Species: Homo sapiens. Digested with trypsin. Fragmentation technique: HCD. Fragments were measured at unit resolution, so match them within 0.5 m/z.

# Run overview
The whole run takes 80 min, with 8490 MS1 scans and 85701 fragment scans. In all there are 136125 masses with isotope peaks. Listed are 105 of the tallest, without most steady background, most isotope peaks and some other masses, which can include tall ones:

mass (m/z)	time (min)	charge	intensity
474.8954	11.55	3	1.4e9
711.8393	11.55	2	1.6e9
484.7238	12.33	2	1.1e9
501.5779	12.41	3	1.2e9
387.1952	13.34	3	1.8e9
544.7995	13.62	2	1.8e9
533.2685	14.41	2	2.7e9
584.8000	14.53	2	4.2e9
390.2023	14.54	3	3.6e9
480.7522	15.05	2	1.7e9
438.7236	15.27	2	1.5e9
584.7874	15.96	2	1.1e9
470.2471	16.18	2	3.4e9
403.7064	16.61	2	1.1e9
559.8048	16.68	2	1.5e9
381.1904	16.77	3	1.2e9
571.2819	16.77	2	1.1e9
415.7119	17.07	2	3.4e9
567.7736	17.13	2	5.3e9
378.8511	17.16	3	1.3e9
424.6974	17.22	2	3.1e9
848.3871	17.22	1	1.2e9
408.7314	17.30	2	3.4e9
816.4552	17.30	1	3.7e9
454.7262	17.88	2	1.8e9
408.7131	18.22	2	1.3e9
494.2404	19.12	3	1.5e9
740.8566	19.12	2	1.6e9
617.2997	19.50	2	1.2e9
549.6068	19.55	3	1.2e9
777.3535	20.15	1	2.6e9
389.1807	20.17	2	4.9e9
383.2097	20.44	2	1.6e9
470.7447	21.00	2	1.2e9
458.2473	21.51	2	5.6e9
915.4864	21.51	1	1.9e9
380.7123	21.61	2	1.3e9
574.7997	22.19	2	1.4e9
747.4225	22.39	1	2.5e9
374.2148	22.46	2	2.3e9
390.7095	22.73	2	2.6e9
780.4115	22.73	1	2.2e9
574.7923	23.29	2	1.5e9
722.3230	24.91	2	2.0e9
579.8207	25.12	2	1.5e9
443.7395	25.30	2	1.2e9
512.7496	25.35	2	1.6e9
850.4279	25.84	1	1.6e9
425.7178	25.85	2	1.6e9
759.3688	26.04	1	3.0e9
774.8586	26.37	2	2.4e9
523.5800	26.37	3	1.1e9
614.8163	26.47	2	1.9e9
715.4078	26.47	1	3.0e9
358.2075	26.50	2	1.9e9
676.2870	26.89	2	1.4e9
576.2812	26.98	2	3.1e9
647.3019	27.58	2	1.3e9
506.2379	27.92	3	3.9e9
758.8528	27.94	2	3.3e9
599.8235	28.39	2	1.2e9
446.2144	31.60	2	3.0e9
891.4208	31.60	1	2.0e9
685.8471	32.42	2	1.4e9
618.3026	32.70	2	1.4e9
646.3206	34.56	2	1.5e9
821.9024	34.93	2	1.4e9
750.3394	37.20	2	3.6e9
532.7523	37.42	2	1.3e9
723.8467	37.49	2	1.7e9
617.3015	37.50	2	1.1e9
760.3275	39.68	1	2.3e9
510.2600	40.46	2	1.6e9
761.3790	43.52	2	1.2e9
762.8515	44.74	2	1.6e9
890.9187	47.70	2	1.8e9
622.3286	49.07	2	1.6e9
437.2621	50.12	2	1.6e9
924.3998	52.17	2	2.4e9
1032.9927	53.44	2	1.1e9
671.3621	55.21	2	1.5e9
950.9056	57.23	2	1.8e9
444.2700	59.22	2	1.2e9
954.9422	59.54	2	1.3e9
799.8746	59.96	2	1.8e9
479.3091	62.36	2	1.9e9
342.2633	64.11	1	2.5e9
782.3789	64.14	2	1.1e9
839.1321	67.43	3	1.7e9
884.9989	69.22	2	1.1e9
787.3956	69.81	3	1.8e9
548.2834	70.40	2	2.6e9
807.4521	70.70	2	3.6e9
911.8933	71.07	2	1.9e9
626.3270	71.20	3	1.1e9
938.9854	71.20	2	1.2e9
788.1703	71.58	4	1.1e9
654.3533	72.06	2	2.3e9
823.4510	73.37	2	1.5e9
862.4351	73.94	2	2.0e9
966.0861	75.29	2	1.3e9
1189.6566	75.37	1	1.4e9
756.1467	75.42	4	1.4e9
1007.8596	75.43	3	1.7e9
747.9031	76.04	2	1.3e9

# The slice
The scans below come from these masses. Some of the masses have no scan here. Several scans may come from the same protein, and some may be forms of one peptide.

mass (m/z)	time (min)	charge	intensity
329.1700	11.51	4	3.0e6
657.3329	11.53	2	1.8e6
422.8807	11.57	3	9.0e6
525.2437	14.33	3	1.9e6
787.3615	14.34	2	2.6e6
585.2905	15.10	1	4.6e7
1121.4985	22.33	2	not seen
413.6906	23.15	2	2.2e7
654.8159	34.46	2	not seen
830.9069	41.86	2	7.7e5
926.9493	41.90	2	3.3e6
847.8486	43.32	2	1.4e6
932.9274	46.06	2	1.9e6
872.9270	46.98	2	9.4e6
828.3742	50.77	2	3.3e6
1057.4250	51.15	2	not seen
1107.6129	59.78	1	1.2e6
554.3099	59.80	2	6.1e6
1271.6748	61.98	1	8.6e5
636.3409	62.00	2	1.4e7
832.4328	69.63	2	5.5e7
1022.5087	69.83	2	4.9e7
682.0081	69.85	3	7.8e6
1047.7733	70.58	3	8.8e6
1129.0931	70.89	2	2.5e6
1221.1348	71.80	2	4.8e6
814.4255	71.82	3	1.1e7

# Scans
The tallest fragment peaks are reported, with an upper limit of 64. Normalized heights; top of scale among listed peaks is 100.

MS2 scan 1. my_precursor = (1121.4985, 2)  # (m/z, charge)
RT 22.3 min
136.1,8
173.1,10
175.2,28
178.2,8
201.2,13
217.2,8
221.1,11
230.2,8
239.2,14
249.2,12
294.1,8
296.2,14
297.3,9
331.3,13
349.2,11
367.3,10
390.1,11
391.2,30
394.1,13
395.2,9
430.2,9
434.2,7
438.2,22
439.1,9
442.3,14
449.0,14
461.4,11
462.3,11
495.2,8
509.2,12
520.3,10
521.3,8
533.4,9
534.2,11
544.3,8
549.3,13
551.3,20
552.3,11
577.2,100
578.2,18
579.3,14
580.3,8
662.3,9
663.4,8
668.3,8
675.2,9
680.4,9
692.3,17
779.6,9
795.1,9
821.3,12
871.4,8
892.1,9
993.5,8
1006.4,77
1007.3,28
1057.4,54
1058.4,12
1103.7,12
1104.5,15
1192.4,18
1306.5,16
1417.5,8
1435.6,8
First choice: LSLQHTQQNADGQEDGESER
How sure: 99%
Could also be: none
From: Carboxyl-terminal PDZ ligand of neuronal nitric oxide synthase protein (NOS1AP, O75052)
Labelled peaks: 175.2 -> y1, 391.2 -> y3, 520.3 -> y4, 577.2 -> y5, 692.3 -> y6, 821.3 -> y7, 1006.4 -> y9, 1192.4 -> y11, 1306.5 -> y12, 201.2 -> b2, 442.3 -> b4, 579.3 -> b5, 680.4 -> b6, 675.2 -> y6-NH3, 1417.5 -> y13-NH3, 296.2 -> b3-H2O, 662.3 -> b6-H2O, 173.1 -> a2, 551.3 -> a5, 1104.5 -> b10-NH3 or y10-NH3, 578.2 -> y5 isotope, 1007.3 -> y9 isotope

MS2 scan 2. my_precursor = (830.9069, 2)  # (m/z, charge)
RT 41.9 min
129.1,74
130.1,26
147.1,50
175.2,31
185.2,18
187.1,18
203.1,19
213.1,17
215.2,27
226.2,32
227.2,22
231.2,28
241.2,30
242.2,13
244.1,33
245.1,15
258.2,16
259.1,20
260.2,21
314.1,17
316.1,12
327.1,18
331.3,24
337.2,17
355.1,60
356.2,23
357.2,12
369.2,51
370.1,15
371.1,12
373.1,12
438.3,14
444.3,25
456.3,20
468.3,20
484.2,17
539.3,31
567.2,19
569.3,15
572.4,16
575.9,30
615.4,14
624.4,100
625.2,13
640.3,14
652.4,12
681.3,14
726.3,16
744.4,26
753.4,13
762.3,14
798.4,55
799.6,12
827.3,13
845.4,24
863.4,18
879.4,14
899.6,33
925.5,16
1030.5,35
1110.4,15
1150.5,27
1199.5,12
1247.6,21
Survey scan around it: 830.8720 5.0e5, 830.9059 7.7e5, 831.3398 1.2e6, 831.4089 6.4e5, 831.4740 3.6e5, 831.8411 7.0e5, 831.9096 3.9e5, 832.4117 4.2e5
First choice: EEEDKMTPEQLAIK
How sure: 99%
Could also be: none
From: 26S proteasome non-ATPase regulatory subunit 14 (PSMD14, O00487)
Labelled peaks: 147.1 -> y1, 260.2 -> y2, 331.3 -> y3, 444.3 -> y4, 572.4 -> y5, 798.4 -> y7, 899.6 -> y8, 1030.5 -> y9, 259.1 -> b2, 762.3 -> b6, 863.4 -> b7, 129.1 -> y1-H2O, 314.1 -> y3-NH3, 241.2 -> b2-H2O, 845.4 -> b7-H2O, 1199.5 -> b10-H2O, 231.2 -> a2, 799.6 -> y7 isotope

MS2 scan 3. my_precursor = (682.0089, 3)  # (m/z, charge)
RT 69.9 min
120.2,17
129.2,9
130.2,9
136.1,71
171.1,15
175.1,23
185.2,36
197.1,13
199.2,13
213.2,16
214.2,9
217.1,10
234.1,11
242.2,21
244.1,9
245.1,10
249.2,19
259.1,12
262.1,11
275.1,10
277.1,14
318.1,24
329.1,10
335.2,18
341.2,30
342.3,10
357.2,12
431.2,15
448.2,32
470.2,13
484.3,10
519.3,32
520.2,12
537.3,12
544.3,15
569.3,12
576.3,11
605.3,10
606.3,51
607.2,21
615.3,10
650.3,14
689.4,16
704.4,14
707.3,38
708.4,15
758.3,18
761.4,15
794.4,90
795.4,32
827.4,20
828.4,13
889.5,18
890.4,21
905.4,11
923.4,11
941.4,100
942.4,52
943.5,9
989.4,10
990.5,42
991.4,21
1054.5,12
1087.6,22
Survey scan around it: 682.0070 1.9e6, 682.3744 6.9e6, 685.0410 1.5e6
First choice: VLQLDSGNYLFSTSAIC(+57.02)R
How sure: 99%
Could also be: none
From: Methionine--tRNA ligase, cytoplasmic (MARS1, P56192)
Labelled peaks: 175.1 -> y1, 335.2 -> y2, 448.2 -> y3, 519.3 -> y4, 606.3 -> y5, 707.3 -> y6, 794.4 -> y7, 941.4 -> y8, 1054.5 -> y9, 213.2 -> b2, 341.2 -> b3, 569.3 -> b5, 827.4 -> b8, 990.5 -> b9, 318.1 -> y2-NH3, 431.2 -> y3-NH3, 185.2 -> a2, 120.2 -> imm F, 136.1 -> imm Y, 520.2 -> y4 isotope, 607.2 -> y5 isotope, 708.4 -> y6 isotope, 795.4 -> y7 isotope, 828.4 -> b8 isotope, 942.4 -> y8 isotope, 991.4 -> b9 isotope

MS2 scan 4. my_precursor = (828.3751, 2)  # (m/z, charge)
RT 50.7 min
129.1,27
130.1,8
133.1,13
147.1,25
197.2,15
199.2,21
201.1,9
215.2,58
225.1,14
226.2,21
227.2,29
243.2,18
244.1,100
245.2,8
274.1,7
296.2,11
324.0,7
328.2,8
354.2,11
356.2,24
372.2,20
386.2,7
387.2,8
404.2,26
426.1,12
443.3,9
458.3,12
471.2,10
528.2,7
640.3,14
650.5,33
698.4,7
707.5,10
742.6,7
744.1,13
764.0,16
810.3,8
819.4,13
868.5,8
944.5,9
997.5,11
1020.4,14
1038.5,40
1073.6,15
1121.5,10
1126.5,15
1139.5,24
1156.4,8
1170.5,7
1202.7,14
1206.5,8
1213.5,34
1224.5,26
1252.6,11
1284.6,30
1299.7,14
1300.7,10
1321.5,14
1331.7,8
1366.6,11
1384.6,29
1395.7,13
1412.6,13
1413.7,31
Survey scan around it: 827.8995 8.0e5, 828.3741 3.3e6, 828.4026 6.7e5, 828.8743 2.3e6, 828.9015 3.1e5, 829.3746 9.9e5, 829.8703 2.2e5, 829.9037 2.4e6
First choice: ELEASEELDTIC(+57.02)PK with a sodium ion in place of a proton (+21.982 Da) (unlocalised)
How sure: 90%
Could also be: none
From: Glutaredoxin-3 (GLRX3, O76003)
Labelled peaks: 147.1 -> y1, 244.1 -> y2, 404.2 -> y3, 997.5 -> y8, 1126.5 -> y9, 1213.5 -> y10, 1284.6 -> y11, 1413.7 -> y12, 707.5 -> y12^2+, 764.0 -> y13^2+, 243.2 -> b2, 372.2 -> b3, 443.3 -> b4, 810.3 -> b7, 1038.5 -> b9, 1139.5 -> b10, 1252.6 -> b11, 1412.6 -> b12, 129.1 -> y1-H2O, 226.2 -> y2-H2O, 227.2 -> y2-NH3, 386.2 -> y3-H2O, 387.2 -> y3-NH3, 698.4 -> y12-H2O^2+, 225.1 -> b2-H2O, 354.2 -> b3-H2O, 1020.4 -> b9-H2O, 1121.5 -> b10-H2O, 215.2 -> a2, 1384.6 -> a12, 819.4 -> prec-H2O^2+

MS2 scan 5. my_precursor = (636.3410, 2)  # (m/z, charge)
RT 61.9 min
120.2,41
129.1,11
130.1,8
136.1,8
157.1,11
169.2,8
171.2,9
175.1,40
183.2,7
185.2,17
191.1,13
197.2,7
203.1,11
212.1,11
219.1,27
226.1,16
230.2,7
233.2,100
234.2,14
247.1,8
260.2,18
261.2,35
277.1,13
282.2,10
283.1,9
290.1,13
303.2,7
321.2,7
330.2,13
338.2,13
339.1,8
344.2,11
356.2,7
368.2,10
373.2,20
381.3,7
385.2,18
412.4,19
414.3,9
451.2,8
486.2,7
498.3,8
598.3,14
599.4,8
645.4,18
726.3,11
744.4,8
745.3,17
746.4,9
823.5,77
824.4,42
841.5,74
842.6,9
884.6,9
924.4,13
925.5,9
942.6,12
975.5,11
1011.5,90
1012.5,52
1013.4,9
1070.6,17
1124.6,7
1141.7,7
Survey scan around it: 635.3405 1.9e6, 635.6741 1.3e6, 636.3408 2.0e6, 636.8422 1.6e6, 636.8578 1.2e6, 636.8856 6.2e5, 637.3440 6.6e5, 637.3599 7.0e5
First choice: FLSTPQFLYR
How sure: 99%
Could also be: none
From: Derlin-1 (DERL1, Q9BUN8)
Labelled peaks: 175.1 -> y1, 338.2 -> y2, 451.2 -> y3, 598.3 -> y4, 726.3 -> y5, 823.5 -> y6, 412.4 -> y6^2+, 924.4 -> y7, 1011.5 -> y8, 1124.6 -> y9, 261.2 -> b2, 157.1 -> y1-H2O, 321.2 -> y2-NH3, 330.2 -> b3-H2O, 233.2 -> a2, 136.1 -> imm Y, 824.4 -> y6 isotope, 925.5 -> y7 isotope, 1012.5 -> y8 isotope

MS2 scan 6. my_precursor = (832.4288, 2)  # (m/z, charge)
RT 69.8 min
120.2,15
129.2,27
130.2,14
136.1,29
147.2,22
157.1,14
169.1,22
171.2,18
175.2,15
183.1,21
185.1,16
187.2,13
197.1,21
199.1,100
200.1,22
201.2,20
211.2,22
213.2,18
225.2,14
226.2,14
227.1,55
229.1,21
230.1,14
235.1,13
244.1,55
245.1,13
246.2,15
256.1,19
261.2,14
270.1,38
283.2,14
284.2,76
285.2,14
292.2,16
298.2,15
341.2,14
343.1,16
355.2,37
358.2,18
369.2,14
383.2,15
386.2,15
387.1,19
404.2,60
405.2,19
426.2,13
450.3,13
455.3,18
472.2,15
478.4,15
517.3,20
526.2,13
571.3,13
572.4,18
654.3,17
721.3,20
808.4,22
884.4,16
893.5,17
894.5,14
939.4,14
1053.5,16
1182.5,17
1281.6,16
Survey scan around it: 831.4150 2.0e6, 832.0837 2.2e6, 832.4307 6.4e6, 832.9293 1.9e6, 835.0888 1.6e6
First choice: IIGVVENMSGFIC(+57.02)PK
How sure: 99%
Could also be: none
From: Cytosolic Fe-S cluster assembly factor NUBP1 (NUBP1, P53384)
Labelled peaks: 147.2 -> y1, 244.1 -> y2, 404.2 -> y3, 517.3 -> y4, 721.3 -> y6, 808.4 -> y7, 939.4 -> y8, 1053.5 -> y9, 1182.5 -> y10, 1281.6 -> y11, 227.1 -> b2, 284.2 -> b3, 383.2 -> b4, 129.2 -> y1-H2O, 386.2 -> y3-H2O, 387.1 -> y3-NH3, 199.1 -> a2, 256.1 -> a3, 355.2 -> a4, 120.2 -> imm F, 405.2 -> y3 isotope

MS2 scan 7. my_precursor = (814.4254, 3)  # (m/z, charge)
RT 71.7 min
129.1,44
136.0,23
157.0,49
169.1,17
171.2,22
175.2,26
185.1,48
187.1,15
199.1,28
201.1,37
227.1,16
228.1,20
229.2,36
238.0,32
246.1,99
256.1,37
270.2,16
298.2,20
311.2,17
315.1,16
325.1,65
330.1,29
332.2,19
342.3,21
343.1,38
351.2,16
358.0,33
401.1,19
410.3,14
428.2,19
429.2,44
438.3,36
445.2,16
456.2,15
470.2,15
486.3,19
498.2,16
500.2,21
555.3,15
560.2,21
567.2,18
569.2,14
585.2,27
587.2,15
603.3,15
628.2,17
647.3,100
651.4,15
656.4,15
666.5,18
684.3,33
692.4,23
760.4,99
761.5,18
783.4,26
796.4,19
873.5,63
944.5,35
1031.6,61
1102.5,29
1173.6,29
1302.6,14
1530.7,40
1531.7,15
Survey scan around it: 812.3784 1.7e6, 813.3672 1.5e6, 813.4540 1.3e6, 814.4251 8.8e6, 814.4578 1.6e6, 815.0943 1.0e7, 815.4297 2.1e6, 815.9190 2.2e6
First choice: SPASIEVVKPMEAASAILSQADAR
How sure: 99%
Could also be: none
From: Guanine nucleotide-binding protein-like 3 (GNL3, Q9BVP2)
Labelled peaks: 175.2 -> y1, 246.1 -> y2, 560.2 -> y5, 647.3 -> y6, 760.4 -> y7, 873.5 -> y8, 944.5 -> y9, 1031.6 -> y10, 1102.5 -> y11, 1173.6 -> y12, 587.2 -> y12^2+, 1302.6 -> y13, 1530.7 -> y15, 185.1 -> b2, 256.1 -> b3, 343.1 -> b4, 456.2 -> b5, 585.2 -> b6, 684.3 -> b7, 783.4 -> b8, 238.0 -> b3-H2O, 325.1 -> b4-H2O, 438.3 -> b5-H2O, 567.2 -> b6-H2O, 315.1 -> a4, 428.2 -> a5, 157.0 -> a2 or y1-H2O, 228.1 -> a3 or y2-H2O, 761.5 -> y7 isotope, 1531.7 -> y15 isotope

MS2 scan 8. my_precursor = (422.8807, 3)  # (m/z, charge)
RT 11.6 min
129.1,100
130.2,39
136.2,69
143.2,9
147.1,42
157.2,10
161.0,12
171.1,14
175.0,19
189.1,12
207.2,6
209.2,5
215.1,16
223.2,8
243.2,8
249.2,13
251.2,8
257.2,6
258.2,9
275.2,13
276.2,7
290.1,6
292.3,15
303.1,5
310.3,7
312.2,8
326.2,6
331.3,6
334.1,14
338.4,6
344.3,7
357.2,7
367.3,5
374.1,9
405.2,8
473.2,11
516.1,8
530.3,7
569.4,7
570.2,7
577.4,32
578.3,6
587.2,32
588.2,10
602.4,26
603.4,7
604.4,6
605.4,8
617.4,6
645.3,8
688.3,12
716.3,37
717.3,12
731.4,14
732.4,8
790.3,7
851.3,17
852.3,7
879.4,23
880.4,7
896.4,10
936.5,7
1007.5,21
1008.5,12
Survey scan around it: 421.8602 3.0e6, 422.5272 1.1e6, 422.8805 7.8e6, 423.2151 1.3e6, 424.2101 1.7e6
First choice: unidentified

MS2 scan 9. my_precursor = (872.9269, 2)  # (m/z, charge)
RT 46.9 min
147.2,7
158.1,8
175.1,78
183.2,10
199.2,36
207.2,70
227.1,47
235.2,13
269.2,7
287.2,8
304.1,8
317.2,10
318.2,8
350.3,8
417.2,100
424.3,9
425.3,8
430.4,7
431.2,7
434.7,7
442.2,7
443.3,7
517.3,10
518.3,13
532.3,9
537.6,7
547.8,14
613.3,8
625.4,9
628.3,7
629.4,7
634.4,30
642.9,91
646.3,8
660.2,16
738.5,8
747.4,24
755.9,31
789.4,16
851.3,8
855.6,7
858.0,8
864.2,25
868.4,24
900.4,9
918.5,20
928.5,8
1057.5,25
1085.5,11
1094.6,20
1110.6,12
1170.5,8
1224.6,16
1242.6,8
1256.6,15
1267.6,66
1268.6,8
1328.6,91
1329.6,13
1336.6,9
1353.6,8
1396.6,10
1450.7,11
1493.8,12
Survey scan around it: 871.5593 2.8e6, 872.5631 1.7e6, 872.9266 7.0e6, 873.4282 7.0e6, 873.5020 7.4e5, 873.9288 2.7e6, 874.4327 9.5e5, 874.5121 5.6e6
First choice: SFPEPLREEQDLER
How sure: 99%
Could also be: none
From: Uroporphyrinogen decarboxylase (UROD, P06132)
Labelled peaks: 175.1 -> y1, 417.2 -> y3, 532.3 -> y4, 660.2 -> y5, 789.4 -> y6, 918.5 -> y7, 537.6 -> y8^2+, 642.9 -> y10^2+, 755.9 -> y12^2+, 235.2 -> b2, 1085.5 -> b9, 1328.6 -> b11, 158.1 -> y1-NH3, 287.2 -> y2-NH3, 900.4 -> y7-H2O, 1170.5 -> y9-NH3, 1267.6 -> y10-NH3, 1396.6 -> y11-NH3, 1493.8 -> y12-NH3, 443.3 -> b4-H2O, 207.2 -> a2, 928.5 -> a8, 304.1 -> y2 or a3, 1057.5 -> y8-NH3 or a9, 864.2 -> prec-H2O^2+, 1268.6 -> y10-NH3 isotope, 1329.6 -> b11 isotope

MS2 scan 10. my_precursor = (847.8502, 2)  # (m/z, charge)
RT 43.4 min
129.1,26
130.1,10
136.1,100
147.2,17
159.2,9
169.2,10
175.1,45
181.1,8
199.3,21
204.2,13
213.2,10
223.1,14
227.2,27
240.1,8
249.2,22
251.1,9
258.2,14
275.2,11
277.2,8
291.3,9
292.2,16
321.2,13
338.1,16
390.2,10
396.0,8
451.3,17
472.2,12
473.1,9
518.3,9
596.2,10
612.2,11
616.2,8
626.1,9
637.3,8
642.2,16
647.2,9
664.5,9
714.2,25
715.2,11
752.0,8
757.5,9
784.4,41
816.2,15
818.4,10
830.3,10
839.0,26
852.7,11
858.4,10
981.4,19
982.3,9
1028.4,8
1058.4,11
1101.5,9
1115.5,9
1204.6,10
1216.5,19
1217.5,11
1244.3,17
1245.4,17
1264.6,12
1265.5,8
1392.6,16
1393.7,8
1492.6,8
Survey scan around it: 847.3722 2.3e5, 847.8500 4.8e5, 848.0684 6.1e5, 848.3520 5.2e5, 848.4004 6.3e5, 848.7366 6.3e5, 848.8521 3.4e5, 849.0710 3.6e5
First choice: YSYYDESQGEIYR + a sodium ion in place of a proton (+21.982 Da) (site open)
How sure: 90%
Could also be: none
From: Protein MEMO1 (MEMO1, Q9Y316)
Labelled peaks: 175.1 -> y1, 338.1 -> y2, 451.3 -> y3, 637.3 -> y5, 981.4 -> y8, 251.1 -> b2, 714.2 -> b5, 1058.4 -> b8, 1115.5 -> b9, 1244.3 -> b10, 321.2 -> y2-NH3, 396.0 -> b3-H2O, 223.1 -> a2, 1492.6 -> a12, 839.0 -> prec-H2O^2+, 715.2 -> b5 isotope, 982.3 -> y8 isotope

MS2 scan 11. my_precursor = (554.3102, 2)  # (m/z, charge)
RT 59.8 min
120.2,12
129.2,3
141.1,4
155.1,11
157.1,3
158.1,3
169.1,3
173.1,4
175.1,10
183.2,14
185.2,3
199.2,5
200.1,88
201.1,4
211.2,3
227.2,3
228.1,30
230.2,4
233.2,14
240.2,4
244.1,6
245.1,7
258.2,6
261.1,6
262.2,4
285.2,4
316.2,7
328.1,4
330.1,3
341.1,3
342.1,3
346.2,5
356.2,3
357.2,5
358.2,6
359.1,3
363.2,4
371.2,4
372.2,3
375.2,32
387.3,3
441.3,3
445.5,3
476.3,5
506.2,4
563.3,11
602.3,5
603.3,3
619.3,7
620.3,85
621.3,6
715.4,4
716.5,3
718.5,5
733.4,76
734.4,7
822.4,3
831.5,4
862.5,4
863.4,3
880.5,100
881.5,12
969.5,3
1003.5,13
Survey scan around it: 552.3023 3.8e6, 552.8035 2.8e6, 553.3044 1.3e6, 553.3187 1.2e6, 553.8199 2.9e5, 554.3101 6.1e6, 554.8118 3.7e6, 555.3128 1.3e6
First choice: NLFLGSLTSR
How sure: 99%
Could also be: none
From: Mitochondrial import inner membrane translocase subunit TIM50 (TIMM50, Q3ZCQ8)
Labelled peaks: 175.1 -> y1, 363.2 -> y3, 476.3 -> y4, 563.3 -> y5, 620.3 -> y6, 733.4 -> y7, 880.5 -> y8, 228.1 -> b2, 375.2 -> b3, 157.1 -> y1-H2O, 244.1 -> y2-H2O, 245.1 -> y2-NH3, 346.2 -> y3-NH3, 602.3 -> y6-H2O, 715.4 -> y7-H2O, 862.5 -> y8-H2O, 211.2 -> b2-NH3, 357.2 -> b3-H2O, 358.2 -> b3-NH3, 200.1 -> a2, 120.2 -> imm F, 621.3 -> y6 isotope, 734.4 -> y7 isotope, 881.5 -> y8 isotope

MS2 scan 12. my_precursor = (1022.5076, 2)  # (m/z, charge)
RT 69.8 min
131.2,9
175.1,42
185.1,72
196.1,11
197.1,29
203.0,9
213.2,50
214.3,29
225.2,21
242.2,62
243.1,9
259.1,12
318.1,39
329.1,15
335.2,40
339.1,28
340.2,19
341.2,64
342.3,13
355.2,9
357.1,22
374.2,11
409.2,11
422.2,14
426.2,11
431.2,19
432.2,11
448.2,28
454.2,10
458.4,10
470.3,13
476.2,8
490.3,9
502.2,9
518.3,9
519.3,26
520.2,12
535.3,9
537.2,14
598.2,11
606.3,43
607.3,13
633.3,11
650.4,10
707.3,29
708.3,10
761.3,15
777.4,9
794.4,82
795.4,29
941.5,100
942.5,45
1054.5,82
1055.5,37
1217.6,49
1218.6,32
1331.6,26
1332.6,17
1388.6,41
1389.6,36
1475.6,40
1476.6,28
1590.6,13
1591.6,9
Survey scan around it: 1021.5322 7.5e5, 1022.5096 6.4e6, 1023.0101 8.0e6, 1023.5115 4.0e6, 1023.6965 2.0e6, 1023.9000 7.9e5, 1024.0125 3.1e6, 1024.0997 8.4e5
Same neutral mass as scan 3, at another charge and at about the same time. Shared peaks include scan 3's y2, y3, y4, y5, y6, y7, y8 and y9.
First choice: VLQLDSGNYLFSTSAIC(+57.02)R
How sure: 99%
Could also be: none
From: Methionine--tRNA ligase, cytoplasmic (MARS1, P56192)
Labelled peaks: 175.1 -> y1, 335.2 -> y2, 448.2 -> y3, 519.3 -> y4, 606.3 -> y5, 707.3 -> y6, 794.4 -> y7, 941.5 -> y8, 1054.5 -> y9, 1217.6 -> y10, 1331.6 -> y11, 1388.6 -> y12, 1475.6 -> y13, 1590.6 -> y14, 213.2 -> b2, 341.2 -> b3, 454.2 -> b4, 318.1 -> y2-NH3, 431.2 -> y3-NH3, 502.2 -> y4-NH3, 777.4 -> y7-NH3, 196.1 -> b2-NH3, 185.1 -> a2, 607.3 -> y5 isotope, 708.3 -> y6 isotope, 795.4 -> y7 isotope, 942.5 -> y8 isotope, 1055.5 -> y9 isotope, 1218.6 -> y10 isotope, 1332.6 -> y11 isotope, 1389.6 -> y12 isotope, 1476.6 -> y13 isotope, 1591.6 -> y14 isotope

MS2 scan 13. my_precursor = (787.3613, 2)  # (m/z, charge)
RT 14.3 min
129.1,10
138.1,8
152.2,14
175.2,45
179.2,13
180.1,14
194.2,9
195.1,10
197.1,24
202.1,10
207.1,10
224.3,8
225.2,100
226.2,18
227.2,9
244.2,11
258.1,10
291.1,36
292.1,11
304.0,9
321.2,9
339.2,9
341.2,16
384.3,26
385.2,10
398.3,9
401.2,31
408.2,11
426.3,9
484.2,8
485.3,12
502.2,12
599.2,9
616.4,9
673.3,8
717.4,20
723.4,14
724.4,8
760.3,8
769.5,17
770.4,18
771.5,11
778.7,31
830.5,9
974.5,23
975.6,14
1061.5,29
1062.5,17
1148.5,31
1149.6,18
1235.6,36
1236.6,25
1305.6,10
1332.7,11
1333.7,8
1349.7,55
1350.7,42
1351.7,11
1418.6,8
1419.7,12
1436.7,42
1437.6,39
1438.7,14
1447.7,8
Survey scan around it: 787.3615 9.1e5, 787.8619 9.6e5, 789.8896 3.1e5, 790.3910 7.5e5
First choice: HSNSSSGSLTNTPER
How sure: 99%
Could also be: none
From: Hippocampus abundant transcript-like protein 1 (MFSD14B, Q5SR56)
Labelled peaks: 175.2 -> y1, 304.0 -> y2, 401.2 -> y3, 502.2 -> y4, 616.4 -> y5, 717.4 -> y6, 830.5 -> y7, 974.5 -> y9, 1061.5 -> y10, 1148.5 -> y11, 1235.6 -> y12, 1349.7 -> y13, 1436.7 -> y14, 225.2 -> b2, 339.2 -> b3, 426.3 -> b4, 384.3 -> y3-NH3, 484.2 -> y4-H2O, 599.2 -> y5-NH3, 1419.7 -> y14-NH3, 207.1 -> b2-H2O, 321.2 -> b3-H2O, 408.2 -> b4-H2O, 197.1 -> a2, 398.3 -> a4, 485.3 -> a5 or y4-NH3, 778.7 -> prec-H2O^2+, 975.6 -> y9 isotope, 1062.5 -> y10 isotope, 1149.6 -> y11 isotope, 1236.6 -> y12 isotope, 1350.7 -> y13 isotope, 1437.6 -> y14 isotope

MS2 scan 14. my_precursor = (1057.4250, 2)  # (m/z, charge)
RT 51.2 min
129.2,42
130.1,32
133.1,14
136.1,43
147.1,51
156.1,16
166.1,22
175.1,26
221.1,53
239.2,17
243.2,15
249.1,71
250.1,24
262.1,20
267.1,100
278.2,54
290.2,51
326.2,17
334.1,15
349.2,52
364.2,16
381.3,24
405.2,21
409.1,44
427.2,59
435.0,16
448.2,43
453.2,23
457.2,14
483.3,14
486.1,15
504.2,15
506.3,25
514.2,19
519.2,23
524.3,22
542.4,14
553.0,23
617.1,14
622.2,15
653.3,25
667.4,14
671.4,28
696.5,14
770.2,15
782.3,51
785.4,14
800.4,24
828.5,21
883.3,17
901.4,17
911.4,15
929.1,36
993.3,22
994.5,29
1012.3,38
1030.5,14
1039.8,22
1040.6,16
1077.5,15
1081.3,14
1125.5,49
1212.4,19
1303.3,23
First choice: EHC(+57.02)EDEETLC(+57.02)EYAVAMK
How sure: 99%
Could also be: none
From: S-adenosylmethionine sensor upstream of mTORC1 (SAMTOR, Q1RMZ1)
Labelled peaks: 147.1 -> y1, 278.2 -> y2, 349.2 -> y3, 448.2 -> y4, 519.2 -> y5, 486.1 -> y8^2+, 267.1 -> b2, 427.2 -> b3, 800.4 -> b6, 929.1 -> b7, 1030.5 -> b8, 883.3 -> b14^2+, 249.1 -> b2-H2O, 409.1 -> b3-H2O, 653.3 -> b5-H2O, 782.3 -> b6-H2O, 911.4 -> b7-H2O, 1012.3 -> b8-H2O, 1125.5 -> b9-H2O, 239.2 -> a2, 901.4 -> a7, 136.1 -> imm Y

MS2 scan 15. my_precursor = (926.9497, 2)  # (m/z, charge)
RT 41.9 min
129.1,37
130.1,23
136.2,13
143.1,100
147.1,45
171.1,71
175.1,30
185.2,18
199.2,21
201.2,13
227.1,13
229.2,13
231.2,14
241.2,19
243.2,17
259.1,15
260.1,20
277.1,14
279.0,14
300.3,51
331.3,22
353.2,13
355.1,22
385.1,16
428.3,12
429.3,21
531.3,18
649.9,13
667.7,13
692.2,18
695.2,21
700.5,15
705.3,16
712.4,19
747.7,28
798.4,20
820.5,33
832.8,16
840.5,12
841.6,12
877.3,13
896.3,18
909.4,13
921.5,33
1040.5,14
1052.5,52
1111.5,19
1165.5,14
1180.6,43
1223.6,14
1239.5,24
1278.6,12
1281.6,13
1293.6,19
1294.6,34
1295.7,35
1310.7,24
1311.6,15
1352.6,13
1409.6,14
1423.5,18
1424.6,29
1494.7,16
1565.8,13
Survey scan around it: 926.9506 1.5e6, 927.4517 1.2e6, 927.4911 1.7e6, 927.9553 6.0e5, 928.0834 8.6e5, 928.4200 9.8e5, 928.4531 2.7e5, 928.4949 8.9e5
Against scan 2, the neutral mass is about 192.09 Da heavier. Shared peaks include that scan's y1, y2 and y3.
First choice: AVEEEDKMTPEQLAIK, carrying a sodium ion in place of a proton (+21.982 Da) at an undetermined site
How sure: 90%
Could also be: none
From: 26S proteasome non-ATPase regulatory subunit 14 (PSMD14, O00487)
Labelled peaks: 147.1 -> y1, 260.1 -> y2, 331.3 -> y3, 820.5 -> y7, 921.5 -> y8, 1052.5 -> y9, 1180.6 -> y10, 1295.7 -> y11, 1424.6 -> y12, 171.1 -> b2, 300.3 -> b3, 429.3 -> b4, 1281.6 -> b11, 1409.6 -> b12, 129.1 -> y1-H2O, 243.2 -> y2-NH3, 1278.6 -> y11-NH3, 143.1 -> a2, 1494.7 -> a13, 705.3 -> b12^2+ or y6-H2O

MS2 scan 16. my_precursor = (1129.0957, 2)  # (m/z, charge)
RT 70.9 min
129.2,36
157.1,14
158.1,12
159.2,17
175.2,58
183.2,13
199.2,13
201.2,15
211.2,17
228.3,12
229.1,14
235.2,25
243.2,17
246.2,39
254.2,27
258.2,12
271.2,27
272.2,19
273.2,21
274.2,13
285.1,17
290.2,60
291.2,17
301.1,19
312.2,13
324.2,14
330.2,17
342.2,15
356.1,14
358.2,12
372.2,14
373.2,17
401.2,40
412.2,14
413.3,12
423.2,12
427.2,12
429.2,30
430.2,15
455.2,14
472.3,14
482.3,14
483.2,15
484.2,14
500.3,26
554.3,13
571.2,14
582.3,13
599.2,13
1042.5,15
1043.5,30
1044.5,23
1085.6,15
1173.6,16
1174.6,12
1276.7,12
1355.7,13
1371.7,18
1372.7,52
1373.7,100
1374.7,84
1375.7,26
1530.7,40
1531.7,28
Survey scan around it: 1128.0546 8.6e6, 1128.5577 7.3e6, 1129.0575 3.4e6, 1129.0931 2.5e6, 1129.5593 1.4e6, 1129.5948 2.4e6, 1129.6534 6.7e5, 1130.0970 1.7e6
Compared with scan 7, the neutral mass is about 184.08 Da lighter. The peaks in common include scan 7's y1, y2, y12 and y15. Shifted by that mass: that scan's b4 to 159.2 (b2 here), b5 to 272.2 (b3 here), b6 to 401.2 (b4 here), b7 to 500.3 (b5 here), b8 to 599.2 (b6 here).
First choice: ASIEVVKPMEAASAILSQADAR
How sure: 90%
Could also be: none
From: Guanine nucleotide-binding protein-like 3 (GNL3, Q9BVP2)
Labelled peaks: 175.2 -> y1, 246.2 -> y2, 1173.6 -> y12, 1530.7 -> y15, 159.2 -> b2, 272.2 -> b3, 401.2 -> b4, 500.3 -> b5, 599.2 -> b6, 157.1 -> y1-H2O, 228.3 -> y2-H2O, 229.1 -> y2-NH3, 254.2 -> b3-H2O, 482.3 -> b5-H2O, 373.2 -> a4, 472.3 -> a5, 1174.6 -> y12 isotope, 1531.7 -> y15 isotope

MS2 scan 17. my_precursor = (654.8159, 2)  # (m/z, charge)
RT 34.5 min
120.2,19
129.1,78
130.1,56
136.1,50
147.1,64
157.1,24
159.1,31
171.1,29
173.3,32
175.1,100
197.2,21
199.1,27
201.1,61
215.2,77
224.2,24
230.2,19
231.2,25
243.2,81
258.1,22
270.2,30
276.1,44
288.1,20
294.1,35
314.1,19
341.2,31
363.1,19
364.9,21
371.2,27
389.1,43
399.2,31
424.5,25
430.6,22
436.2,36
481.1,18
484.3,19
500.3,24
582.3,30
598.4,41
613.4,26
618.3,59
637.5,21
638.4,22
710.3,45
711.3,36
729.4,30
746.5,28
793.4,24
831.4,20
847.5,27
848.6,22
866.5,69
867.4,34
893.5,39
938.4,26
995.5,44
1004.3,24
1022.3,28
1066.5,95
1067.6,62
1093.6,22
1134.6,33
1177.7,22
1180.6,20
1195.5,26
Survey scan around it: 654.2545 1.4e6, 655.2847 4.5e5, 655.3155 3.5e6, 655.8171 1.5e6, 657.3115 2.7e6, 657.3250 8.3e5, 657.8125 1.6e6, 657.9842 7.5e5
First choice: LEAEGVPEVSEK with a sodium ion in place of a proton (+21.982 Da) (unlocalised)
How sure: 90%
Could also be: none
From: Glutaredoxin-3 (GLRX3, O76003)
Labelled peaks: 147.1 -> y1, 276.1 -> y2, 363.1 -> y3, 613.4 -> y5, 710.3 -> y6, 866.5 -> y8, 995.5 -> y9, 1066.5 -> y10, 1195.5 -> y11, 598.4 -> y11^2+, 243.2 -> b2, 314.1 -> b3, 500.3 -> b5, 847.5 -> b8, 129.1 -> y1-H2O, 1177.7 -> y11-H2O, 215.2 -> a2, 867.4 -> y8 isotope, 1067.6 -> y10 isotope

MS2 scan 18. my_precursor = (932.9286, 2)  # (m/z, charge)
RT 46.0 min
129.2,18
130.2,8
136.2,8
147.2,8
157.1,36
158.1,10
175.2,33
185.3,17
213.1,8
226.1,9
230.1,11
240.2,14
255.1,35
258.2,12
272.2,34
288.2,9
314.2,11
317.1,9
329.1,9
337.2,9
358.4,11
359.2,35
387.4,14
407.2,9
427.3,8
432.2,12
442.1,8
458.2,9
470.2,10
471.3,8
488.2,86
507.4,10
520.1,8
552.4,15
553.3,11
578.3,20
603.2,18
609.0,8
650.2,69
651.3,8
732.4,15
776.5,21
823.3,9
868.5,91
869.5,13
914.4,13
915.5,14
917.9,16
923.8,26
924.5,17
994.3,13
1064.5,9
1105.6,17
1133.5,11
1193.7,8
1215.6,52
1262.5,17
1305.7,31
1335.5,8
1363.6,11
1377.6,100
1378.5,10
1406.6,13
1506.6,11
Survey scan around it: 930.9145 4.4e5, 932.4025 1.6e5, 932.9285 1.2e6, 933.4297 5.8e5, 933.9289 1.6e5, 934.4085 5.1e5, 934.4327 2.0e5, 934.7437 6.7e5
First choice: AIEQADLLQEEDESPR + a sodium ion in place of a proton (+21.982 Da) (site open)
How sure: 90%
Could also be: none
From: AP-1 complex subunit sigma-1A (AP1S1, P61966)
Labelled peaks: 175.2 -> y1, 272.2 -> y2, 359.2 -> y3, 488.2 -> y4, 603.2 -> y5, 732.4 -> y6, 1215.6 -> y10, 776.5 -> y13^2+, 185.3 -> b2, 314.2 -> b3, 442.1 -> b4, 650.2 -> b6, 1133.5 -> b10, 1262.5 -> b11, 1377.6 -> b12, 1506.6 -> b13, 255.1 -> y2-NH3, 470.2 -> y4-H2O, 1335.5 -> y11-NH3, 1406.6 -> y12-NH3, 157.1 -> a2, 1105.6 -> a10, 923.8 -> prec-H2O^2+, 651.3 -> b6 isotope, 1378.5 -> b12 isotope

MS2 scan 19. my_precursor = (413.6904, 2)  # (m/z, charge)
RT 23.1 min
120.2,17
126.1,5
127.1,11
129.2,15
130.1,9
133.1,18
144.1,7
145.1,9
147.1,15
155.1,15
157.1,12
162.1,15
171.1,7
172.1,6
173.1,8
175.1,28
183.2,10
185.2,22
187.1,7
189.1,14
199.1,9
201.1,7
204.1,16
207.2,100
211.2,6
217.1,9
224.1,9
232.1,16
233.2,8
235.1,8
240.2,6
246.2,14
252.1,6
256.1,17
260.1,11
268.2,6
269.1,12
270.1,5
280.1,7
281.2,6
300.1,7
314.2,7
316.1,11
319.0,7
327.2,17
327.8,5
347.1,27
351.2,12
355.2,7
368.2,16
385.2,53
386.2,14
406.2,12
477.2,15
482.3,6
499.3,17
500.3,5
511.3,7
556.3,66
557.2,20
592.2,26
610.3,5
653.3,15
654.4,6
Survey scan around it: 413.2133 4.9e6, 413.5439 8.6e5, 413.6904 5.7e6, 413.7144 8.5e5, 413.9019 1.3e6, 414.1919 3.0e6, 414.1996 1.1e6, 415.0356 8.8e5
First choice: SEVC(+57.02)FGK
How sure: 80%
Could also be: another sequence or form (prob. 20%)
From: Guanine nucleotide-binding protein-like 3 (GNL3, Q9BVP2), if the peptide is right
Labelled peaks: 147.1 -> y1, 204.1 -> y2, 351.2 -> y3, 511.3 -> y4, 256.1 -> y4^2+, 610.3 -> y5, 217.1 -> b2, 316.1 -> b3, 129.2 -> y1-H2O, 187.1 -> y2-NH3, 199.1 -> b2-H2O, 189.1 -> a2, 120.2 -> imm F

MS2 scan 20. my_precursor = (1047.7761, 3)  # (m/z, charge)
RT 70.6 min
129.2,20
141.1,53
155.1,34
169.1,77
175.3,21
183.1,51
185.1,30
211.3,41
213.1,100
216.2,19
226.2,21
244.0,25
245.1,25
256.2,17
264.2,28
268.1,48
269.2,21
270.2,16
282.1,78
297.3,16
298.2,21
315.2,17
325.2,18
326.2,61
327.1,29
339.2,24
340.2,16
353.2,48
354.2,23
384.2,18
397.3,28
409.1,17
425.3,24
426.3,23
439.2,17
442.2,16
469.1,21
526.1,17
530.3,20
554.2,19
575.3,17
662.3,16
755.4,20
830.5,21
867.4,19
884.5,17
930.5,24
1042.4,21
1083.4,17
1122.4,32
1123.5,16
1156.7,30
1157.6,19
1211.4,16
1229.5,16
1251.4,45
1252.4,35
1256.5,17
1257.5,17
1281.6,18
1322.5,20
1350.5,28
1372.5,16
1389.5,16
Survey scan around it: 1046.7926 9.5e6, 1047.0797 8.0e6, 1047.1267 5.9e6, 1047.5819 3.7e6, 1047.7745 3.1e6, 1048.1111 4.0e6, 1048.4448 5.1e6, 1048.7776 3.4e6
First choice: unidentified

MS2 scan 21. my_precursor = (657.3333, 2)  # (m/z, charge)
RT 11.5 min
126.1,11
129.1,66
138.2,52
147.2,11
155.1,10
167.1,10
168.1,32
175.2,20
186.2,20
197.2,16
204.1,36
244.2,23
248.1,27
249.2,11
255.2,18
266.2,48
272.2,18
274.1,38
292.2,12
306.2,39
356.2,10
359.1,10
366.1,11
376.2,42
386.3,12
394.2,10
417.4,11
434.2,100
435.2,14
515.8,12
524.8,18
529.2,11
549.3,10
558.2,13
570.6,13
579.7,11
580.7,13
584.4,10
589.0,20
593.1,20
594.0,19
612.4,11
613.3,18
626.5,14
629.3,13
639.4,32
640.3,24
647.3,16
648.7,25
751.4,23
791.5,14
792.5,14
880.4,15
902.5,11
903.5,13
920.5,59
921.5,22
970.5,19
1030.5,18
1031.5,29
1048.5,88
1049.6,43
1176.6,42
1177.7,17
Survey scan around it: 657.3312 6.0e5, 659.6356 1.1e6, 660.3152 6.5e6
First choice: HKQELEDMRK
How sure: 99%
Could also be: none
From: Coiled-coil domain-containing protein 91 (CCDC91, Q7Z6B0)
Labelled peaks: 147.2 -> y1, 434.2 -> y3, 549.3 -> y4, 791.5 -> y6, 920.5 -> y7, 1048.5 -> y8, 524.8 -> y8^2+, 1176.6 -> y9, 589.0 -> y9^2+, 266.2 -> b2, 394.2 -> b3, 880.4 -> b7, 129.1 -> y1-H2O, 1030.5 -> y8-H2O, 1031.5 -> y8-NH3, 248.1 -> b2-H2O, 376.2 -> b3-H2O, 435.2 -> y3 isotope, 921.5 -> y7 isotope, 1049.6 -> y8 isotope, 1177.7 -> y9 isotope

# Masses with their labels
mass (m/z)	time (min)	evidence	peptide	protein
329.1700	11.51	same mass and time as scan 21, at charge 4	HKQELEDMRK	CCDC91
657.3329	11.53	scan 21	HKQELEDMRK	CCDC91
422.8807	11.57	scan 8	unassigned	-
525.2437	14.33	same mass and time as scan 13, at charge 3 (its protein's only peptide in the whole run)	HSNSSSGSLTNTPER	MFSD14B (rests on one peptide)
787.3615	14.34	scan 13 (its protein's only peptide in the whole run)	HSNSSSGSLTNTPER	MFSD14B (rests on one peptide)
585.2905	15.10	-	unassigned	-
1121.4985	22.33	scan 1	LSLQHTQQNADGQEDGESER	NOS1AP
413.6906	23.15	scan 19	SEVC(+57.02)FGK (uncertain)	GNL3, if the peptide is right
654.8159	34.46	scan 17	LEAEGVPEVSEK + a sodium ion in place of a proton (+21.982 Da) (site open)	GLRX3
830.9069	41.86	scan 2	EEEDKMTPEQLAIK	PSMD14
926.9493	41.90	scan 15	AVEEEDKMTPEQLAIK, carrying a sodium ion in place of a proton (+21.982 Da) at an undetermined site	PSMD14
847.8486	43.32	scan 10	YSYYDESQGEIYR and a sodium ion in place of a proton (+21.982 Da), position not fixed by the fragments	MEMO1
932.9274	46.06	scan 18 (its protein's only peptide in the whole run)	AIEQADLLQEEDESPR and a sodium ion in place of a proton (+21.982 Da), position not fixed by the fragments	AP1S1 (rests on one peptide)
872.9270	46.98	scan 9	SFPEPLREEQDLER	UROD
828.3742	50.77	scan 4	ELEASEELDTIC(+57.02)PK with a sodium ion in place of a proton (+21.982 Da); the site is not settled	GLRX3
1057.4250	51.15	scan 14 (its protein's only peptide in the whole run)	EHC(+57.02)EDEETLC(+57.02)EYAVAMK	SAMTOR (rests on one peptide)
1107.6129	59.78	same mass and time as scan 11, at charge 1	NLFLGSLTSR	TIMM50
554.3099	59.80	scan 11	NLFLGSLTSR	TIMM50
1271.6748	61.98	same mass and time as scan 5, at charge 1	FLSTPQFLYR	DERL1
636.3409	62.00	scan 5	FLSTPQFLYR	DERL1
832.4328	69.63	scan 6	IIGVVENMSGFIC(+57.02)PK	NUBP1
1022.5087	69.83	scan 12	VLQLDSGNYLFSTSAIC(+57.02)R	MARS1
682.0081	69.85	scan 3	VLQLDSGNYLFSTSAIC(+57.02)R	MARS1
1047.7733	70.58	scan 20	unassigned	-
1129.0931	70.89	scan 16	ASIEVVKPMEAASAILSQADAR	GNL3
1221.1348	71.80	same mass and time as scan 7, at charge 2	SPASIEVVKPMEAASAILSQADAR	GNL3
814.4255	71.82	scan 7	SPASIEVVKPMEAASAILSQADAR	GNL3

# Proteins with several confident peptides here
- Scans 2 and 15: 2 peptides of 26S proteasome non-ATPase regulatory subunit 14 (PSMD14, O00487). These scans cover residues 258-273 of its 310 residues.
- Scans 4 and 17: 2 peptides of Glutaredoxin-3 (GLRX3, O76003). These scans cover residues 68-79 and 218-231 of its 335 residues.
- Scans 7 and 16: 2 peptides of Guanine nucleotide-binding protein-like 3 (GNL3, Q9BVP2). These scans cover residues 324-347 of its 549 residues. Scan 19 may belong here too.